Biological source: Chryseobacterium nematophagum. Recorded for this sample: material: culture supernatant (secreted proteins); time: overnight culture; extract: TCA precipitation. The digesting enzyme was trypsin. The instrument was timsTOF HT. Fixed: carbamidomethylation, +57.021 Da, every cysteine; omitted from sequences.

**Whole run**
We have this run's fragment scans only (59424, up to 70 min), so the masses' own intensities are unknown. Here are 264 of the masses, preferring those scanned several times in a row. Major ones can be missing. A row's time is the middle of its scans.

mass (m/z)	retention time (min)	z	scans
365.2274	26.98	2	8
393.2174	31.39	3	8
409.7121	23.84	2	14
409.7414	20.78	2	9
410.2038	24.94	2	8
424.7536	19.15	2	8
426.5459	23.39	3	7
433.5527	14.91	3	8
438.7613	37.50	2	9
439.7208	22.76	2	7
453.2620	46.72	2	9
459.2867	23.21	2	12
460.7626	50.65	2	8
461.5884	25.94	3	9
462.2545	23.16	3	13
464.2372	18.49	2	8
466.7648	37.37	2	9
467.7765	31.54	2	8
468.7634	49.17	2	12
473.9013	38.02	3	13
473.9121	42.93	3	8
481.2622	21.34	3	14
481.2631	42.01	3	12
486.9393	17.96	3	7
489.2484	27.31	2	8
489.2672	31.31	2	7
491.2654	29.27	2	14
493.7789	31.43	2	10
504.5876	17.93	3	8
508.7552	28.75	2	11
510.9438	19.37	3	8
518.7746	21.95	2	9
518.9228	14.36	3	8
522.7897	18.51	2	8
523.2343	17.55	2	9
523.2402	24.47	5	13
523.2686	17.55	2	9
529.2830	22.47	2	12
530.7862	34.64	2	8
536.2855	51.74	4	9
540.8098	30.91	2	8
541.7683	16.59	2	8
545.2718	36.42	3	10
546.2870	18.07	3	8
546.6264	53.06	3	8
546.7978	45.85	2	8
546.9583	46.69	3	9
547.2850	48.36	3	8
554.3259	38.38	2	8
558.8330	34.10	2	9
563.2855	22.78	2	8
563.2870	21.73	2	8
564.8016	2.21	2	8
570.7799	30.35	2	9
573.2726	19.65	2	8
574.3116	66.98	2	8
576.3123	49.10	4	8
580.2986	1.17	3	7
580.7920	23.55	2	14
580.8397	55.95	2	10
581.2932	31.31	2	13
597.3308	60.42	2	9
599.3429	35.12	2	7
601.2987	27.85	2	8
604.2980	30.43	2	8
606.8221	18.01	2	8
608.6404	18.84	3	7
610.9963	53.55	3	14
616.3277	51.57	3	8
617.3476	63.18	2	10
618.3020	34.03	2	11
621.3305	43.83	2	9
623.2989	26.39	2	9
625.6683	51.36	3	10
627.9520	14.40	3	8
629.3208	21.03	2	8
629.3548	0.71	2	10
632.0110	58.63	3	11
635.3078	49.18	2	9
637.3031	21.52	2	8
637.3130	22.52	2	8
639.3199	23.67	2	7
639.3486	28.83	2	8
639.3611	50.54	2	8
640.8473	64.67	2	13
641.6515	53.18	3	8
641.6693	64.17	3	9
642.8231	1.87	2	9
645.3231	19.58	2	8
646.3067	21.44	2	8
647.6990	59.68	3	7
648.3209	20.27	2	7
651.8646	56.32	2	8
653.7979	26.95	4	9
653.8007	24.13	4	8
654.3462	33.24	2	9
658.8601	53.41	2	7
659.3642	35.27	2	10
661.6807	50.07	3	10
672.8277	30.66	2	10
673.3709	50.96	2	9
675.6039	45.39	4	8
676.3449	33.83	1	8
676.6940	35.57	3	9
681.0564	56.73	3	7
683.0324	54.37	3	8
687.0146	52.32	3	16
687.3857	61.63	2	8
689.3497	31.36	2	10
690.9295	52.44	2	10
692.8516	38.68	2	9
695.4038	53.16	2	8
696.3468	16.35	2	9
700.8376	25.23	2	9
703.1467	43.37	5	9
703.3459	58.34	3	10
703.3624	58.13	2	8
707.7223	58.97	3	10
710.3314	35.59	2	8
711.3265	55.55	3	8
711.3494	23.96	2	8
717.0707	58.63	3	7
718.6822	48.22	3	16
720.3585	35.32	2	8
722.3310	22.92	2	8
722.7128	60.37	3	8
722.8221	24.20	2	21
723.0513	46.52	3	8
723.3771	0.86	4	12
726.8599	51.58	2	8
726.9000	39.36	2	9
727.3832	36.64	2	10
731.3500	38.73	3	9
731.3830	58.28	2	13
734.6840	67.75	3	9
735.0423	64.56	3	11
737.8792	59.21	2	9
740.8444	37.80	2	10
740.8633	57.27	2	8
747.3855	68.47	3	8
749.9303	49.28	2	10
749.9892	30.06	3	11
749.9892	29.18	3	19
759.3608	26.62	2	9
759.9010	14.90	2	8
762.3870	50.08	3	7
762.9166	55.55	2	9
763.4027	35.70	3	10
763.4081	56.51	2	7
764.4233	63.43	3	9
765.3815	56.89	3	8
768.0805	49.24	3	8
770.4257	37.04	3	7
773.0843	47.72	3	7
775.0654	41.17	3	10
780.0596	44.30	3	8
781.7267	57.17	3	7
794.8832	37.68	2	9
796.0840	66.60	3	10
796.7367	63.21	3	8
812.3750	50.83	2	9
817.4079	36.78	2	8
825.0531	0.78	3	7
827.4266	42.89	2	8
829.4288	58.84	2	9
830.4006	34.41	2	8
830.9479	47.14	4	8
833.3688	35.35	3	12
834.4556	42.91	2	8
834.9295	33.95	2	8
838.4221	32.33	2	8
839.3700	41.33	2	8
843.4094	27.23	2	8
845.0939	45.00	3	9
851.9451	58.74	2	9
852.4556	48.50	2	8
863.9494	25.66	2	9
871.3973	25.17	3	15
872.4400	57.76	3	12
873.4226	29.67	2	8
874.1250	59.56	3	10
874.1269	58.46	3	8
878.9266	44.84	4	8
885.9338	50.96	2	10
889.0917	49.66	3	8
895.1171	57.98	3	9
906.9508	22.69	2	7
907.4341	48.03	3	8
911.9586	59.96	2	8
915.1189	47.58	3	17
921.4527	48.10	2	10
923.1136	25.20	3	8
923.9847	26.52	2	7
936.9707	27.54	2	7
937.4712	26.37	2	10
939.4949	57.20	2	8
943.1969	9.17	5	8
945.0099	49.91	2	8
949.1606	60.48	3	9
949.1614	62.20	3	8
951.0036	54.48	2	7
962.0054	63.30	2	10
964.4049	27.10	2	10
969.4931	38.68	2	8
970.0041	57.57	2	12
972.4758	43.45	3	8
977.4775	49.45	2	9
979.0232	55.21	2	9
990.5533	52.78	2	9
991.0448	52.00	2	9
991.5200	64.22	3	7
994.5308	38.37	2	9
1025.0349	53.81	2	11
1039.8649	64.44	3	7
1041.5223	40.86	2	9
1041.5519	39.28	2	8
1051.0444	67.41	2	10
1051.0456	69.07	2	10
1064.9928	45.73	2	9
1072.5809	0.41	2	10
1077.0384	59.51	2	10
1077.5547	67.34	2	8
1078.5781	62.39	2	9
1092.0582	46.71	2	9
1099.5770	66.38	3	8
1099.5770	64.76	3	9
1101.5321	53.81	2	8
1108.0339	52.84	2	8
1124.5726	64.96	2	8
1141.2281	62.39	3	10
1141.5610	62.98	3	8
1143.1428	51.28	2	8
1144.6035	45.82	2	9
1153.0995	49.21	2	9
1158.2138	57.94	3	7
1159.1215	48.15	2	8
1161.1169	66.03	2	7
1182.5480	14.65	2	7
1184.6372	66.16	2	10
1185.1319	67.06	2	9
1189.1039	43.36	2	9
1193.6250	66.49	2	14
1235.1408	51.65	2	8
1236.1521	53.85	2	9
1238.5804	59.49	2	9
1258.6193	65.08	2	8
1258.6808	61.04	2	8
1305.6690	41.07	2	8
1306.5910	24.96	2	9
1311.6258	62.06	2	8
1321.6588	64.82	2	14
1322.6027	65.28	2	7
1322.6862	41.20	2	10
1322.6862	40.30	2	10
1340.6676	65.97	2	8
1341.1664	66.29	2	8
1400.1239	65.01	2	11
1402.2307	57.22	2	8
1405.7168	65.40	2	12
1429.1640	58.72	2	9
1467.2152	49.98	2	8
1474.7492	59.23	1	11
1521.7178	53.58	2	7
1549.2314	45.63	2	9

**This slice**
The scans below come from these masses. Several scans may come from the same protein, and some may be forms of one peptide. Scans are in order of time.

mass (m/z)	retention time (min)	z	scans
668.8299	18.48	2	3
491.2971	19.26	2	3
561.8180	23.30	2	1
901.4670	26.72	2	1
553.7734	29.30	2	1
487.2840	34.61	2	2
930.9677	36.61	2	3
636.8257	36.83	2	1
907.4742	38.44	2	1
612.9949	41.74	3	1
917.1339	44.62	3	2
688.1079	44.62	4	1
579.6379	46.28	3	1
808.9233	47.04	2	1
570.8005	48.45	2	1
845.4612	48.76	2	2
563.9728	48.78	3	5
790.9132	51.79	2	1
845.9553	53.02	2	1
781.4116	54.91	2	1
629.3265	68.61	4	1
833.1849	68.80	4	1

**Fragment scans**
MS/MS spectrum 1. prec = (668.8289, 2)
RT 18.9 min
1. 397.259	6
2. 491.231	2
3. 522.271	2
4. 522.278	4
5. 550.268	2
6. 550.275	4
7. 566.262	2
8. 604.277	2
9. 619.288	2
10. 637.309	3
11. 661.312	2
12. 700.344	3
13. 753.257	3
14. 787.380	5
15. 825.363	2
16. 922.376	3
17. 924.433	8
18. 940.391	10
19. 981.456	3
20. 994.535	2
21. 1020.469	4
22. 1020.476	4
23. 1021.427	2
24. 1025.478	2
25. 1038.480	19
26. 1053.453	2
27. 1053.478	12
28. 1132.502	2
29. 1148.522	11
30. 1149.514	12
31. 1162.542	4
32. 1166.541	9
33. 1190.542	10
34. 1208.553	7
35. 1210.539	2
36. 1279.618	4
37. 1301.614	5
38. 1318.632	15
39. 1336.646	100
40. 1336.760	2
ID: GLQGGHSGMDIHK, 0.99
Fragment ions: 397.26 y3 | 491.23 y9^2 | 522.28 a6 | 550.28 b6 | 619.29 b7-H2O | 637.31 b7 | 700.34 y6 | 787.38 y7 | 825.36 b9 | 922.38 b10-H2O | 924.43 y8 | 940.39 b10 | 981.46 y9 | 1020.47 y10-H2O | 1025.48 a11 | 1038.48 y10 | 1053.48 b11 | 1148.52 y11-H2O | 1149.51 y11-NH3 | 1162.54 a12 | 1166.54 y11 | 1190.54 b12 | 1279.62 y12 | 1336.65 precursor

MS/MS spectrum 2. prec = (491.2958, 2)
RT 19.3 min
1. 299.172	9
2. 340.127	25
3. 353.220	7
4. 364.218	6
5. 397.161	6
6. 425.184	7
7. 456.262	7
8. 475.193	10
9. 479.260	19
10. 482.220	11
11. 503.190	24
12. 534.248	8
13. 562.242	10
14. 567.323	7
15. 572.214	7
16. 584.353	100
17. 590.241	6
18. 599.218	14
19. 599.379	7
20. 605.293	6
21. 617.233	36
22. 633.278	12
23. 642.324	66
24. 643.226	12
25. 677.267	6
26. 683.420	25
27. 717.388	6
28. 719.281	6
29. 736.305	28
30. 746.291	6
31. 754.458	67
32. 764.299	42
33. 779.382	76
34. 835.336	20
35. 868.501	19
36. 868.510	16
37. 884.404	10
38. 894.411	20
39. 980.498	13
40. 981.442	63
ID: LNAVPRPSK, 0.99
Fragment ions: 299.17 b3 | 567.32 y5-NH3 | 584.35 y5 | 683.42 y6 | 754.46 y7 | 868.50 y8
Probable co-eluting peptide: SDHYNFAK [z=2] - 340.13 b3 | 479.26 y4 | 503.19 b4 | 617.23 b5 | 642.32 y5 | 764.30 b6 | 779.38 y6 | 835.34 b7 | 894.41 y7

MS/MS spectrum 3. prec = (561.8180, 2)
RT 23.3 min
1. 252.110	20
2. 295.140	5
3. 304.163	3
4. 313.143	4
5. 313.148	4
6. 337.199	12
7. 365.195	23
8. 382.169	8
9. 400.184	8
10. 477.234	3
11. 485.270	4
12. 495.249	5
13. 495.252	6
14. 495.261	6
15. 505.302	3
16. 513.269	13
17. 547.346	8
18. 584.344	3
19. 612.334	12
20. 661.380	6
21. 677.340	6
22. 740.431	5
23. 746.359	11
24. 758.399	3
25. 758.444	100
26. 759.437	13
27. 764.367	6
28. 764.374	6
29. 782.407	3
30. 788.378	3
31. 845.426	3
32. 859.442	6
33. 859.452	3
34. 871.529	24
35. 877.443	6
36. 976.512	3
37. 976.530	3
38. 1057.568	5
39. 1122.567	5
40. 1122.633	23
ID: GGHIPNTSIVK, 0.99
Fragment ions: 252.11 b3 | 337.20 a4 | 365.20 b4 | 400.18 int(PNTS) | 513.27 int(PNTSI) | 547.35 y5 | 612.33 int(PNTSIV) | 661.38 y6 | 677.34 b7 | 740.43 y7-H2O | 746.36 b8-H2O | 758.44 y7 | 764.37 b8 | 859.44 b9-H2O | 871.53 y8 | 877.44 b9 | 976.51 b10 | 1122.63 precursor

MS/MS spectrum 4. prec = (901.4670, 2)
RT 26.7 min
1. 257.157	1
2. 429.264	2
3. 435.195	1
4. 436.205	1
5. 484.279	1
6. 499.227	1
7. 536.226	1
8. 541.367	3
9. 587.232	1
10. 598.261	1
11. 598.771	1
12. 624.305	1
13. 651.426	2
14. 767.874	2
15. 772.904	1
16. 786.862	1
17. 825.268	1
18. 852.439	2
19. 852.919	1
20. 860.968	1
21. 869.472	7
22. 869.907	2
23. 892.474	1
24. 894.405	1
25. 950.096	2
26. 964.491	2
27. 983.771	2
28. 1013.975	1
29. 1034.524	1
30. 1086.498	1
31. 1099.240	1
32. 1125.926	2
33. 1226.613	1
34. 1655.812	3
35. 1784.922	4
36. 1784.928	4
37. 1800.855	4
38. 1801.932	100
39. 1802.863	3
ID: KSIVLQSHLDM(ox)VCQK, 0.60 or something unlisted, 0.40
Fragment ions: 435.20 y3 | 541.37 b5 | 651.43 b6-H2O | 869.47 precursor-CH4SO^2 | 892.47 precursor-H2O^2 | 1655.81 b14 | 1801.93 precursor

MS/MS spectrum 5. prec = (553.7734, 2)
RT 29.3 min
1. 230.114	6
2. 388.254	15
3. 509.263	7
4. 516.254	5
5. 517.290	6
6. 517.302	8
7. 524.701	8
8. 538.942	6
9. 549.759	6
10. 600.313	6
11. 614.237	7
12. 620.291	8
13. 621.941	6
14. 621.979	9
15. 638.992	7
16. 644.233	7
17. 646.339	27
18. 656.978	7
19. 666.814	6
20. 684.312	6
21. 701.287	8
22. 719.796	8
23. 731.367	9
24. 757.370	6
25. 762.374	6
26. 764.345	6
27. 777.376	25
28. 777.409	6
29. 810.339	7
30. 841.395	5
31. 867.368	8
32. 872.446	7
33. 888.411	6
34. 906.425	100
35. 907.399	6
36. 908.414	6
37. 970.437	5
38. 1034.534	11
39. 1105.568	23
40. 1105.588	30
ID: SIEMEELQK, 0.99
Fragment ions: 388.25 y3 | 517.30 y4 | 646.34 y5 | 701.29 b6-H2O | 777.38 y6 | 888.41 y7-H2O | 906.43 y7

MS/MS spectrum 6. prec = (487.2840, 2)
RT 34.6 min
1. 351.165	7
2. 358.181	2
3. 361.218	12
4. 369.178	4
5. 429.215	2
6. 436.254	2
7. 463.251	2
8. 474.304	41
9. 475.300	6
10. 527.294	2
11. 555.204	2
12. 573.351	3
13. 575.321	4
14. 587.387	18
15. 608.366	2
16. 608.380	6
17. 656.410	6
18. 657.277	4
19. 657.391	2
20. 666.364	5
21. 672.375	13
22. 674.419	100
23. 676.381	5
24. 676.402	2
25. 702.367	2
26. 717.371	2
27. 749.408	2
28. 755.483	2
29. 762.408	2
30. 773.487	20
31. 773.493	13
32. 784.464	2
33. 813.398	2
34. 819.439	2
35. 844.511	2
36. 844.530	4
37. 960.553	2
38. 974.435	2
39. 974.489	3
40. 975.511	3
ID: EAVSIISVR, 0.90
Fragment ions: 361.22 y3 | 369.18 b4-H2O | 474.30 y4 | 587.39 y5 | 656.41 y6-H2O | 657.39 y6-NH3 | 674.42 y6 | 755.48 y7-H2O | 773.49 y7 | 844.53 y8

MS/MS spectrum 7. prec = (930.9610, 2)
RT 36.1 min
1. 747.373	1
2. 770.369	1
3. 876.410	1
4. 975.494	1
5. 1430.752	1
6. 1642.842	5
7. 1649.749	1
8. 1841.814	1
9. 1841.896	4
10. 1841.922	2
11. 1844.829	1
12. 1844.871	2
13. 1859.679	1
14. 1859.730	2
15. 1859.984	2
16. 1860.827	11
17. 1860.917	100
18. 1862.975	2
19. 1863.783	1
ID: MSPDVKDLVESSNNVAR, 0.90
Fragment ions: 747.37 y7 | 876.41 y8 | 975.49 y9 | 1430.75 y13 | 1642.84 y15 | 1860.92 precursor

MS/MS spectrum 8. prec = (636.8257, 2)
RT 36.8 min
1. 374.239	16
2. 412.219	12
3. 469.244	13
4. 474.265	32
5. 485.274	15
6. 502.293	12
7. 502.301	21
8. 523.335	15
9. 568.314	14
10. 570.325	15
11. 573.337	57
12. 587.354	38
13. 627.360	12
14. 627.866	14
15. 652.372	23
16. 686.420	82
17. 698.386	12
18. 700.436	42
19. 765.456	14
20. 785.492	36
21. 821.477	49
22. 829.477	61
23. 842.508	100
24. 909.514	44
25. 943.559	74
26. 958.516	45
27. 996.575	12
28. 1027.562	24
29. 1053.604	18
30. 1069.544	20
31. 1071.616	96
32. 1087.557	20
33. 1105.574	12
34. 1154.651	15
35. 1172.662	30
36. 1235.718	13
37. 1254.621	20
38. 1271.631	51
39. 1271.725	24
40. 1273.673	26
ID: ANEEELILDAR, 0.99
Fragment ions: 474.27 y4 | 570.33 y5-NH3 | 587.35 y5 | 700.44 y6 | 829.48 y7 | 958.52 y8 | 1069.54 y9-H2O | 1087.56 y9

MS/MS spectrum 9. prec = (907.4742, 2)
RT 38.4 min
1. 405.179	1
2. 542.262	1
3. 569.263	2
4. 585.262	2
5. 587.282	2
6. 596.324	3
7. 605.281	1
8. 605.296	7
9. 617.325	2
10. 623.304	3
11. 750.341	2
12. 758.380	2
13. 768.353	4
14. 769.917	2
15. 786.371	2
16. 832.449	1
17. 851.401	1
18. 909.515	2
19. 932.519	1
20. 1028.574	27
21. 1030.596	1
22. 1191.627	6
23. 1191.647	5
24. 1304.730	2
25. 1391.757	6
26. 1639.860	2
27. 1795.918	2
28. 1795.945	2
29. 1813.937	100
ID: SSTFSLYPVSKEEALR, 0.99
Fragment ions: 405.18 b4-H2O | 596.32 y10^2 | 605.30 b6-H2O | 617.33 y5 | 623.30 b6 | 768.35 b7-H2O | 769.92 y13^2 | 786.37 b7 | 832.45 y7 | 1028.57 y9 | 1191.63 y10 | 1304.73 y11 | 1391.76 y12 | 1639.86 y14 | 1813.94 precursor

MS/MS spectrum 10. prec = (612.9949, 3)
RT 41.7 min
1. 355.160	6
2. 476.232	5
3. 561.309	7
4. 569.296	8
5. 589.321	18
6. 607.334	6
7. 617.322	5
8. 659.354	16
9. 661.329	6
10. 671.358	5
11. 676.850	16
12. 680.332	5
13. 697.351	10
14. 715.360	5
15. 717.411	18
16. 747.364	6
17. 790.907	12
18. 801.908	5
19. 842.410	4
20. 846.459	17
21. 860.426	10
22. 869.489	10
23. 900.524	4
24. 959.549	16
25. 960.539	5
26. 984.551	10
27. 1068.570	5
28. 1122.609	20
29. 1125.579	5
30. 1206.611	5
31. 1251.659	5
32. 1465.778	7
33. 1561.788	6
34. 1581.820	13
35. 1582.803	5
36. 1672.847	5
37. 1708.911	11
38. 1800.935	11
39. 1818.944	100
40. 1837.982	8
ID: QKDLTEYLEKLEEAK, 0.99
Fragment ions: 355.16 b3-NH3 | 476.23 y4 | 569.30 b5-NH3 | 589.32 y5 | 617.32 y10-H2O^2 | 676.85 y11^2 | 697.35 b6-H2O | 715.36 b6 | 717.41 y6 | 790.91 y13^2 | 801.91 b13-NH3^2 | 846.46 y7 | 860.43 b7-H2O | 959.55 y8 | 1122.61 y9 | 1251.66 y10 | 1465.78 y12 | 1672.85 b14-H2O | 1708.91 y14

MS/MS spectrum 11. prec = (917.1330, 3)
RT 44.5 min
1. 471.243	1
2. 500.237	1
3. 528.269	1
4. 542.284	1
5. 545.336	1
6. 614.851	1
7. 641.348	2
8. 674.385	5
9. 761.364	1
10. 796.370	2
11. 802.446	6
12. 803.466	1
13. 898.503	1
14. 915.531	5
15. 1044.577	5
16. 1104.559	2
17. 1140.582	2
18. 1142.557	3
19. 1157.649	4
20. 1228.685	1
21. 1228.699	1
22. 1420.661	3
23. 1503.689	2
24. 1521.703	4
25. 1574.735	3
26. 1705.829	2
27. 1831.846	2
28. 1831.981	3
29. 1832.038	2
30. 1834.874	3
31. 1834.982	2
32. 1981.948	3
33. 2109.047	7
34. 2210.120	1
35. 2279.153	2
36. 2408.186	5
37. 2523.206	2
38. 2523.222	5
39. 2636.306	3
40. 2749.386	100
ID: LLDEAVKEEDYDTALEIQEEIKR, 0.99
Fragment ions: 471.24 b4 | 500.24 int(EIQE) | 542.28 b5 | 545.34 y4 | 614.85 y10^2 | 641.35 b6 | 674.39 y5 | 761.36 b13^2 | 802.45 y6 | 898.50 b8 | 915.53 y7 | 1044.58 y8 | 1104.56 y18^2 | 1142.56 b10 | 1157.65 y9 | 1228.69 y10 | 1420.66 b12 | 1503.69 b13-H2O | 1521.70 b13 | 1574.74 b14-H2O | 1705.83 b15 | 1834.87 b16 | 2109.05 y17 | 2279.15 y19 | 2408.19 y20 | 2523.21 y21 | 2636.31 y22 | 2749.39 precursor

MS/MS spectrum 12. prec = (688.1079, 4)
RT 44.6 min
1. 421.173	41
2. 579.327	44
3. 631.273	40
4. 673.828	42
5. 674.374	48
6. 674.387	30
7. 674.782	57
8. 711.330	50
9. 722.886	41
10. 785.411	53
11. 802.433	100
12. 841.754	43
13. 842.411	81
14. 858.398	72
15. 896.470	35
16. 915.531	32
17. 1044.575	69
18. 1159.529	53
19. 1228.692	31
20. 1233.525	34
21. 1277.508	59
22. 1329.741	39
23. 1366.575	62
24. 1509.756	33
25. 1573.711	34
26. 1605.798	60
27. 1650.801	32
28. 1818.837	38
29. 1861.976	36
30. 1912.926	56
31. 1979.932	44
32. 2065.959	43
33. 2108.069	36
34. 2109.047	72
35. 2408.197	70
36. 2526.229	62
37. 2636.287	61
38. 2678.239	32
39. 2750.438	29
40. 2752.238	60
The same neutral mass as scan 11, at another charge and at about the same time. Shared peaks include scan 11's y5, y7, y8, y10, y17, y20 and y22.
ID: LLDEAVKEEDYDTALEIQEEIKR, 0.99
Fragment ions: 579.33 y9^2 | 674.39 y5 | 722.89 y12^2 | 785.41 y6-NH3 | 841.75 y21^3 | 915.53 y7 | 1044.58 y8 | 1228.69 y10 | 1329.74 y11 | 2109.05 y17 | 2408.20 y20 | 2636.29 y22

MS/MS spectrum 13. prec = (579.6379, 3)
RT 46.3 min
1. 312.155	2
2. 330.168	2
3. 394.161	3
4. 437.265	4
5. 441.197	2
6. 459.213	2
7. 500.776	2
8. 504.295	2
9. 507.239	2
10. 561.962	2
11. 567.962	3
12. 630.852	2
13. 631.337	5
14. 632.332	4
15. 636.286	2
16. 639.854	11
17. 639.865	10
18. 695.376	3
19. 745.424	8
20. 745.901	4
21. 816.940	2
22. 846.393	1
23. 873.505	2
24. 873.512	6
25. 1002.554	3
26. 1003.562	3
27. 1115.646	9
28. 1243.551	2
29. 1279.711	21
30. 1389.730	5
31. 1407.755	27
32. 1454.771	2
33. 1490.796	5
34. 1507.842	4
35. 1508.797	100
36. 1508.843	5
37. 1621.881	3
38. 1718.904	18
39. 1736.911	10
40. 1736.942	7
ID: DLTEYLEKLEEAKR, 0.99
Fragment ions: 312.16 b3-H2O | 330.17 b3 | 394.16 int(TEY) | 437.27 y7^2 | 441.20 b4-H2O | 459.21 b4 | 630.85 y10-H2O^2 | 631.34 y10-NH3^2 | 632.33 y5 | 639.85 y10^2 | 695.38 y11-H2O^2 | 745.42 y6 | 745.90 y12-H2O^2 | 846.39 b7-H2O | 873.51 y7 | 1002.55 y8 | 1003.56 y8+i | 1115.65 y9 | 1389.73 y11-H2O | 1407.76 y11 | 1490.80 y12-H2O | 1508.80 y12 | 1621.88 y13 | 1736.91 precursor

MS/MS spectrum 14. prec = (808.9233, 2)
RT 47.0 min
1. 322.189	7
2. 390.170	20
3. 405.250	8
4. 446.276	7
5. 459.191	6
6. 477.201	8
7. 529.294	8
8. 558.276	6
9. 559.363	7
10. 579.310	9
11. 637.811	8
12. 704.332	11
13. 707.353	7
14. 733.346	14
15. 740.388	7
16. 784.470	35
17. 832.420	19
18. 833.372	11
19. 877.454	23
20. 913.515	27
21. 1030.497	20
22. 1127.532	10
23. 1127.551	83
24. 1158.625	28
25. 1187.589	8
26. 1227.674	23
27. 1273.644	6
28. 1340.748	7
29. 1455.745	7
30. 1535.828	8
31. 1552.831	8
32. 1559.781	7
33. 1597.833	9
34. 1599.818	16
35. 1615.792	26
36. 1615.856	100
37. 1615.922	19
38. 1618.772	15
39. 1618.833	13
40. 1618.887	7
ID: M(ox)ELSNIEPQIIWK, 0.99
Fragment ions: 390.17 b3 | 446.28 y3 | 459.19 b4-H2O | 477.20 b4 | 559.36 y4 | 704.33 b6 | 784.47 y6 | 833.37 b7 | 913.52 y7 | 1227.67 y10 | 1340.75 y11

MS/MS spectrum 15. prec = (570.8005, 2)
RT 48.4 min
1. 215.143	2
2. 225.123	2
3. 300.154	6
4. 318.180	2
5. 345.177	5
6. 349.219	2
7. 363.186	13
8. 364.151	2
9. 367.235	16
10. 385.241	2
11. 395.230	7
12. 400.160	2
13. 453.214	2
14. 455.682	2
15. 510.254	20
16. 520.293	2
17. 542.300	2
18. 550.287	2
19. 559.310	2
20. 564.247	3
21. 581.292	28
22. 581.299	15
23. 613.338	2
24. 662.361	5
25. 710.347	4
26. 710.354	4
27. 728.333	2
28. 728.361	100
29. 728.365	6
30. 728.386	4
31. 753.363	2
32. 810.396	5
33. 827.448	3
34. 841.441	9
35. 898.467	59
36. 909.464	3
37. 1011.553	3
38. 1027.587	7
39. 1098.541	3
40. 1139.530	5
ID: ELGIFAFSEK, 0.99
Fragment ions: 225.12 b2-H2O | 300.15 b3 | 318.18 int(GIF) | 345.18 y3-H2O | 363.19 y3 | 364.15 int(FSE) | 395.23 b4-H2O | 453.21 int(FAFS) | 510.25 y4 | 542.30 b5-H2O | 581.29 y5 | 613.34 b6-H2O | 710.35 y6-H2O | 728.36 y6 | 841.44 y7 | 898.47 y8 | 1011.55 y9

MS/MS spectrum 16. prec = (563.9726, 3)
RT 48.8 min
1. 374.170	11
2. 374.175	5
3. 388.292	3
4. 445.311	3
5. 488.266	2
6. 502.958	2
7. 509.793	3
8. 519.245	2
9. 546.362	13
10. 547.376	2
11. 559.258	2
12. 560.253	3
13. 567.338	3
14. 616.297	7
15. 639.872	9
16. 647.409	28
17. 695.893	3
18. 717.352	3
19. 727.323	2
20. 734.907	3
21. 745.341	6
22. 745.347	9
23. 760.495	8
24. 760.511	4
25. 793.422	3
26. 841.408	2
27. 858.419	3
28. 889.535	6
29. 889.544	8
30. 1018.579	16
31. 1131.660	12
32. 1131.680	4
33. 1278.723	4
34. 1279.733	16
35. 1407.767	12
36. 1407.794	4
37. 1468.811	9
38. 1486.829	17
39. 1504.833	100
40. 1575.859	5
ID: NAPEFIEEITTGLKK, 0.99
Fragment ions: 374.17 int(PEF) | 388.29 y3 | 445.31 y4 | 509.79 y9^2 | 519.25 int(EFIE) | 546.36 y5 | 559.26 b5 | 616.30 int(PEFIE) | 639.87 y11^2 | 647.41 y6 | 745.34 int(PEFIEE) | 760.50 y7 | 889.54 y8 | 1018.58 y9 | 1131.66 y10 | 1278.72 y11 | 1407.77 y12 | 1486.83 y13-H2O | 1504.83 y13 | 1575.86 y14

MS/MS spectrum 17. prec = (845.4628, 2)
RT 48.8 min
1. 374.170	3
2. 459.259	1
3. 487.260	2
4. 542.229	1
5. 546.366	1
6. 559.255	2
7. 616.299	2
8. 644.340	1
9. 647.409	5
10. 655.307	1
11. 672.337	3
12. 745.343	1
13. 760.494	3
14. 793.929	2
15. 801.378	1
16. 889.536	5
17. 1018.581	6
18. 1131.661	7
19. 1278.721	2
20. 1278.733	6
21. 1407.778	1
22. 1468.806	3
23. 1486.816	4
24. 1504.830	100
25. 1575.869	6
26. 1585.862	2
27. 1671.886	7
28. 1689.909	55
Same neutral mass as scan 16, at another charge and at about the same time. Shared peaks include scan 16's y7, y8, y9, y10, y11, y12, y13 and y14.
ID: NAPEFIEEITTGLKK, 0.99
Fragment ions: 374.17 int(PEF) | 487.26 int(PEFI) | 542.23 b5-NH3 | 546.37 y5 | 559.26 b5 | 616.30 int(PEFIE) | 644.34 a6 | 647.41 y6 | 655.31 b6-NH3 | 672.34 b6 | 745.34 int(PEFIEE) | 760.49 y7 | 801.38 b7 | 889.54 y8 | 1018.58 y9 | 1131.66 y10 | 1278.73 y11 | 1407.78 y12 | 1486.82 y13-H2O | 1504.83 y13 | 1575.87 y14 | 1689.91 precursor

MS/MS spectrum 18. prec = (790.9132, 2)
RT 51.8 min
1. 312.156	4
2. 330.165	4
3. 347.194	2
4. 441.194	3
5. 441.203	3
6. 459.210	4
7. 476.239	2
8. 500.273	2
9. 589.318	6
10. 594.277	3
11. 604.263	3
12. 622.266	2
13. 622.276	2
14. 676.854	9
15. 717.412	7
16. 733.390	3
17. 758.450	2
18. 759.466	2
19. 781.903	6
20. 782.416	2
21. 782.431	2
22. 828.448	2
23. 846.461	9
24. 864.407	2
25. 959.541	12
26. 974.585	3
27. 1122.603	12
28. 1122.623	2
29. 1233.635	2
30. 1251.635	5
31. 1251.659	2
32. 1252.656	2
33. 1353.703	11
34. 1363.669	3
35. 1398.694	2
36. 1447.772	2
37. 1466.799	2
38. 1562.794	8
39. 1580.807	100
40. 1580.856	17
Relative to scan 13, the neutral mass is about 156.08 Da lighter. Recurring here: that scan's b3 and b4. Shifted by that mass: that scan's y8 to 846.46 (y7 here).
ID: DLTEYLEKLEEAK, 0.99
Fragment ions: 312.16 b3-H2O | 330.17 b3 | 347.19 y3 | 441.19 b4-H2O | 459.21 b4 | 476.24 y4 | 500.27 int(EKLE) | 589.32 y5 | 594.28 a5 | 604.26 b5-H2O | 622.28 b5 | 676.85 y11^2 | 717.41 y6 | 733.39 y12^2 | 781.90 precursor-H2O^2 | 828.45 y7-H2O | 846.46 y7 | 864.41 b7 | 959.54 y8 | 1122.60 y9 | 1233.64 y10-H2O | 1251.64 y10 | 1363.67 b11 | 1447.77 y12-H2O | 1580.81 precursor

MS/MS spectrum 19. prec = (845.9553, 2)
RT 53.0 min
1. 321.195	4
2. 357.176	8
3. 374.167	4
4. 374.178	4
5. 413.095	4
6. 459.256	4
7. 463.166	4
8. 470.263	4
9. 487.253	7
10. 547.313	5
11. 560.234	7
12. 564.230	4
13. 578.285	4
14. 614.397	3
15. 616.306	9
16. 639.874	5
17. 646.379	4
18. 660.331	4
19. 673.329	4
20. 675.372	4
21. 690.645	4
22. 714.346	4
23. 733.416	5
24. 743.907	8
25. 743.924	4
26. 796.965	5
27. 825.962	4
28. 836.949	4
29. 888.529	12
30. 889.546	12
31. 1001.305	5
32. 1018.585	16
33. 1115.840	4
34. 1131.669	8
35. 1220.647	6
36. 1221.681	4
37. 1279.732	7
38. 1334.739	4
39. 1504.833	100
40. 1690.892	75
Against scan 17, the neutral mass is about 0.98 Da heavier. Recurring here: scan 17's y8, y9, y10 and y13. Moved by the same mass: that scan's b5 to 560.23, b6 to 673.33.
ID: N(deam)APEFIEEITTGLKK, 0.70 or something unlisted, 0.30
Fragment ions: 560.23 b5 | 616.31 int(PEFIE) | 639.87 y11^2 | 673.33 b6 | 743.91 y13-H2O^2 | 836.95 precursor-H2O^2 | 889.55 y8 | 1018.59 y9 | 1131.67 y10 | 1504.83 y13 | 1690.89 precursor

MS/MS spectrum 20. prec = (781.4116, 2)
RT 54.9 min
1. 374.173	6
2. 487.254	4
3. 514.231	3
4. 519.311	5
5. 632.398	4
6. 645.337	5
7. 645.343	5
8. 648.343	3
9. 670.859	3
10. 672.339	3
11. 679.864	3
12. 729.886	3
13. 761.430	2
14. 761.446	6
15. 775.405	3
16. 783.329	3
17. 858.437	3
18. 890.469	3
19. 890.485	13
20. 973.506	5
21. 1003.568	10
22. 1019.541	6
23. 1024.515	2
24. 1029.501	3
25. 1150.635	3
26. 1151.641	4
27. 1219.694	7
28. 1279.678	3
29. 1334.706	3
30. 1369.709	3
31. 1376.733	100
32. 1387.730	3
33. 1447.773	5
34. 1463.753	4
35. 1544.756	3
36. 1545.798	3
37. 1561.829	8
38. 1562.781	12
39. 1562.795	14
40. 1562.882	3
Against scan 16, the neutral mass is about 128.09 Da lighter. Moved by the same mass: scan 16's y6 to 519.31 (y5 here), y7 to 632.40 (y6 here), y8 to 761.45 (y7 here), y9 to 890.49 (y8 here), y10 to 1003.57 (y9 here).
ID: NAPEFIEEITTGLK, 0.99
Fragment ions: 374.17 int(PEF) | 487.25 int(PEFI) | 519.31 y5 | 632.40 y6 | 672.34 b6 | 679.86 y12-H2O^2 | 761.45 y7 | 890.49 y8 | 1003.57 y9 | 1150.64 y10 | 1279.68 y11 | 1376.73 y12 | 1447.77 y13

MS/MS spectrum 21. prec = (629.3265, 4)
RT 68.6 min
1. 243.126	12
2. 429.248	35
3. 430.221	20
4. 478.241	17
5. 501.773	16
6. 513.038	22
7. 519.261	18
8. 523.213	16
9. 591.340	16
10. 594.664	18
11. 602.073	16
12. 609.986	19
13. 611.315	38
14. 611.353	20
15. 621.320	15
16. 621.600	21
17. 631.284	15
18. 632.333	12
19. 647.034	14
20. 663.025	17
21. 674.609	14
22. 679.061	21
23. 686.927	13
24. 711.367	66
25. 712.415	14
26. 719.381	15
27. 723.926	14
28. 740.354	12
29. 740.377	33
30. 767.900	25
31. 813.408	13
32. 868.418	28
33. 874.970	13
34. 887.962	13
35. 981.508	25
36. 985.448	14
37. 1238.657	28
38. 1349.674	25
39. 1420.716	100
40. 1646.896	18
ID: AFWHSSAHLLAQAILEFYPNAK, 0.90
Fragment ions: 429.25 y4 | 519.26 b9^2 | 611.32 b11^2 | 868.42 y7 | 981.51 y8 | 1349.67 b12 | 1420.72 b13 | 1646.90 b15

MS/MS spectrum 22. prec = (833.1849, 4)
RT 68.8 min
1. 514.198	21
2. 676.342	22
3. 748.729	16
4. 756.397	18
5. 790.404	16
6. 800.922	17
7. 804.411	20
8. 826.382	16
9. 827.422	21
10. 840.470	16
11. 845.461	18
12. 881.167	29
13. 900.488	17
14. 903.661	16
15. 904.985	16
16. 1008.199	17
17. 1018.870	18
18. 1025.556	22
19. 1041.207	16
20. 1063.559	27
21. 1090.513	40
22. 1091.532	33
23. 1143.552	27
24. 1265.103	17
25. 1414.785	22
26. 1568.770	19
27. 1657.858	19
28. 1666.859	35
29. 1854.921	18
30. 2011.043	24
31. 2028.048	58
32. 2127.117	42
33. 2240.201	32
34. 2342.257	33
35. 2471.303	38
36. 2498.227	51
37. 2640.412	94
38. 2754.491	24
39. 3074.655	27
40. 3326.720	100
ID: EFGENLGLETLVDEVGNVIIKKPASAGMENR, 0.60 or something unlisted, 0.40
Fragment ions: 800.92 y30^4 | 1090.51 b10 | 1414.79 y13 | 2011.04 y19-NH3 | 2028.05 y19 | 2127.12 y20 | 2240.20 y21 | 2640.41 y25

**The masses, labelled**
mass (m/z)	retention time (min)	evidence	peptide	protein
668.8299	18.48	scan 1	GLQGGHSGMDIHK	Cytosol non-specific dipeptidase (A0A3M7L834)
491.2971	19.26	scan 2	LNAVPRPSK	Cytosol non-specific dipeptidase (A0A3M7L834)
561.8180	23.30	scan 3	GGHIPNTSIVK	thrS
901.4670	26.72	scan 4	KSIVLQSHLDM(ox)VCQK (uncertain)	Cytosol non-specific dipeptidase (A0A3M7L834), if the peptide is right
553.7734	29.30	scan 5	SIEMEELQK	Bifunctional nuclease family protein (A0A3M7TG96)
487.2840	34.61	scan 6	EAVSIISVR	Cytosol non-specific dipeptidase (A0A3M7L834)
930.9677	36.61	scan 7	MSPDVKDLVESSNNVAR	Cytosol non-specific dipeptidase (A0A3M7L834)
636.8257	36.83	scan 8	ANEEELILDAR	Bifunctional nuclease family protein (A0A3M7TG96)
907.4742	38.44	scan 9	SSTFSLYPVSKEEALR	thrS
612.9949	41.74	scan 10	QKDLTEYLEKLEEAK	thrS
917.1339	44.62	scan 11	LLDEAVKEEDYDTALEIQEEIKR	Bifunctional nuclease family protein (A0A3M7TG96)
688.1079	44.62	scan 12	LLDEAVKEEDYDTALEIQEEIKR	Bifunctional nuclease family protein (A0A3M7TG96)
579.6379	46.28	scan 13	DLTEYLEKLEEAKR	thrS
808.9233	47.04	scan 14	M(ox)ELSNIEPQIIWK	Cytosol non-specific dipeptidase (A0A3M7L834)
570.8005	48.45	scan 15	ELGIFAFSEK	thrS
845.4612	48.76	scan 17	NAPEFIEEITTGLKK	Cytosol non-specific dipeptidase (A0A3M7L834)
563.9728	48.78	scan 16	NAPEFIEEITTGLKK	Cytosol non-specific dipeptidase (A0A3M7L834)
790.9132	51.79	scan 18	DLTEYLEKLEEAK	thrS
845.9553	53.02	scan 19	N(deam)APEFIEEITTGLKK (uncertain)	Cytosol non-specific dipeptidase (A0A3M7L834), if the peptide is right
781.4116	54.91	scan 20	NAPEFIEEITTGLK	Cytosol non-specific dipeptidase (A0A3M7L834)
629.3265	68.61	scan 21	AFWHSSAHLLAQAILEFYPNAK	thrS
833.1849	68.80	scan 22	EFGENLGLETLVDEVGNVIIKKPASAGMENR (uncertain)	Cytosol non-specific dipeptidase (A0A3M7L834), if the peptide is right

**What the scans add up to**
- Scans 1, 2, 6, 7, 14, 16, 17 and 20: 7 peptides of Cytosol non-specific dipeptidase (D1632_15225, A0A3M7L834). These scans cover residues 1-13, 18-26, 207-219, 258-281 and 330-346 of its 481 residues. Scans 4, 19 and 22 may belong here too.
- Scans 3, 9, 10, 13, 15, 18 and 21: 7 peptides of Threonine--tRNA ligase (thrS, A0A3M7LC46). These scans cover residues 70-91, 132-147, 181-191, 223-238 and 247-256 of its 639 residues.
- Scans 5, 8, 11 and 12: 3 peptides of Bifunctional nuclease family protein (D1631_11595, A0A3M7TG96). These scans cover residues 99-109 and 162-193 of its 199 residues.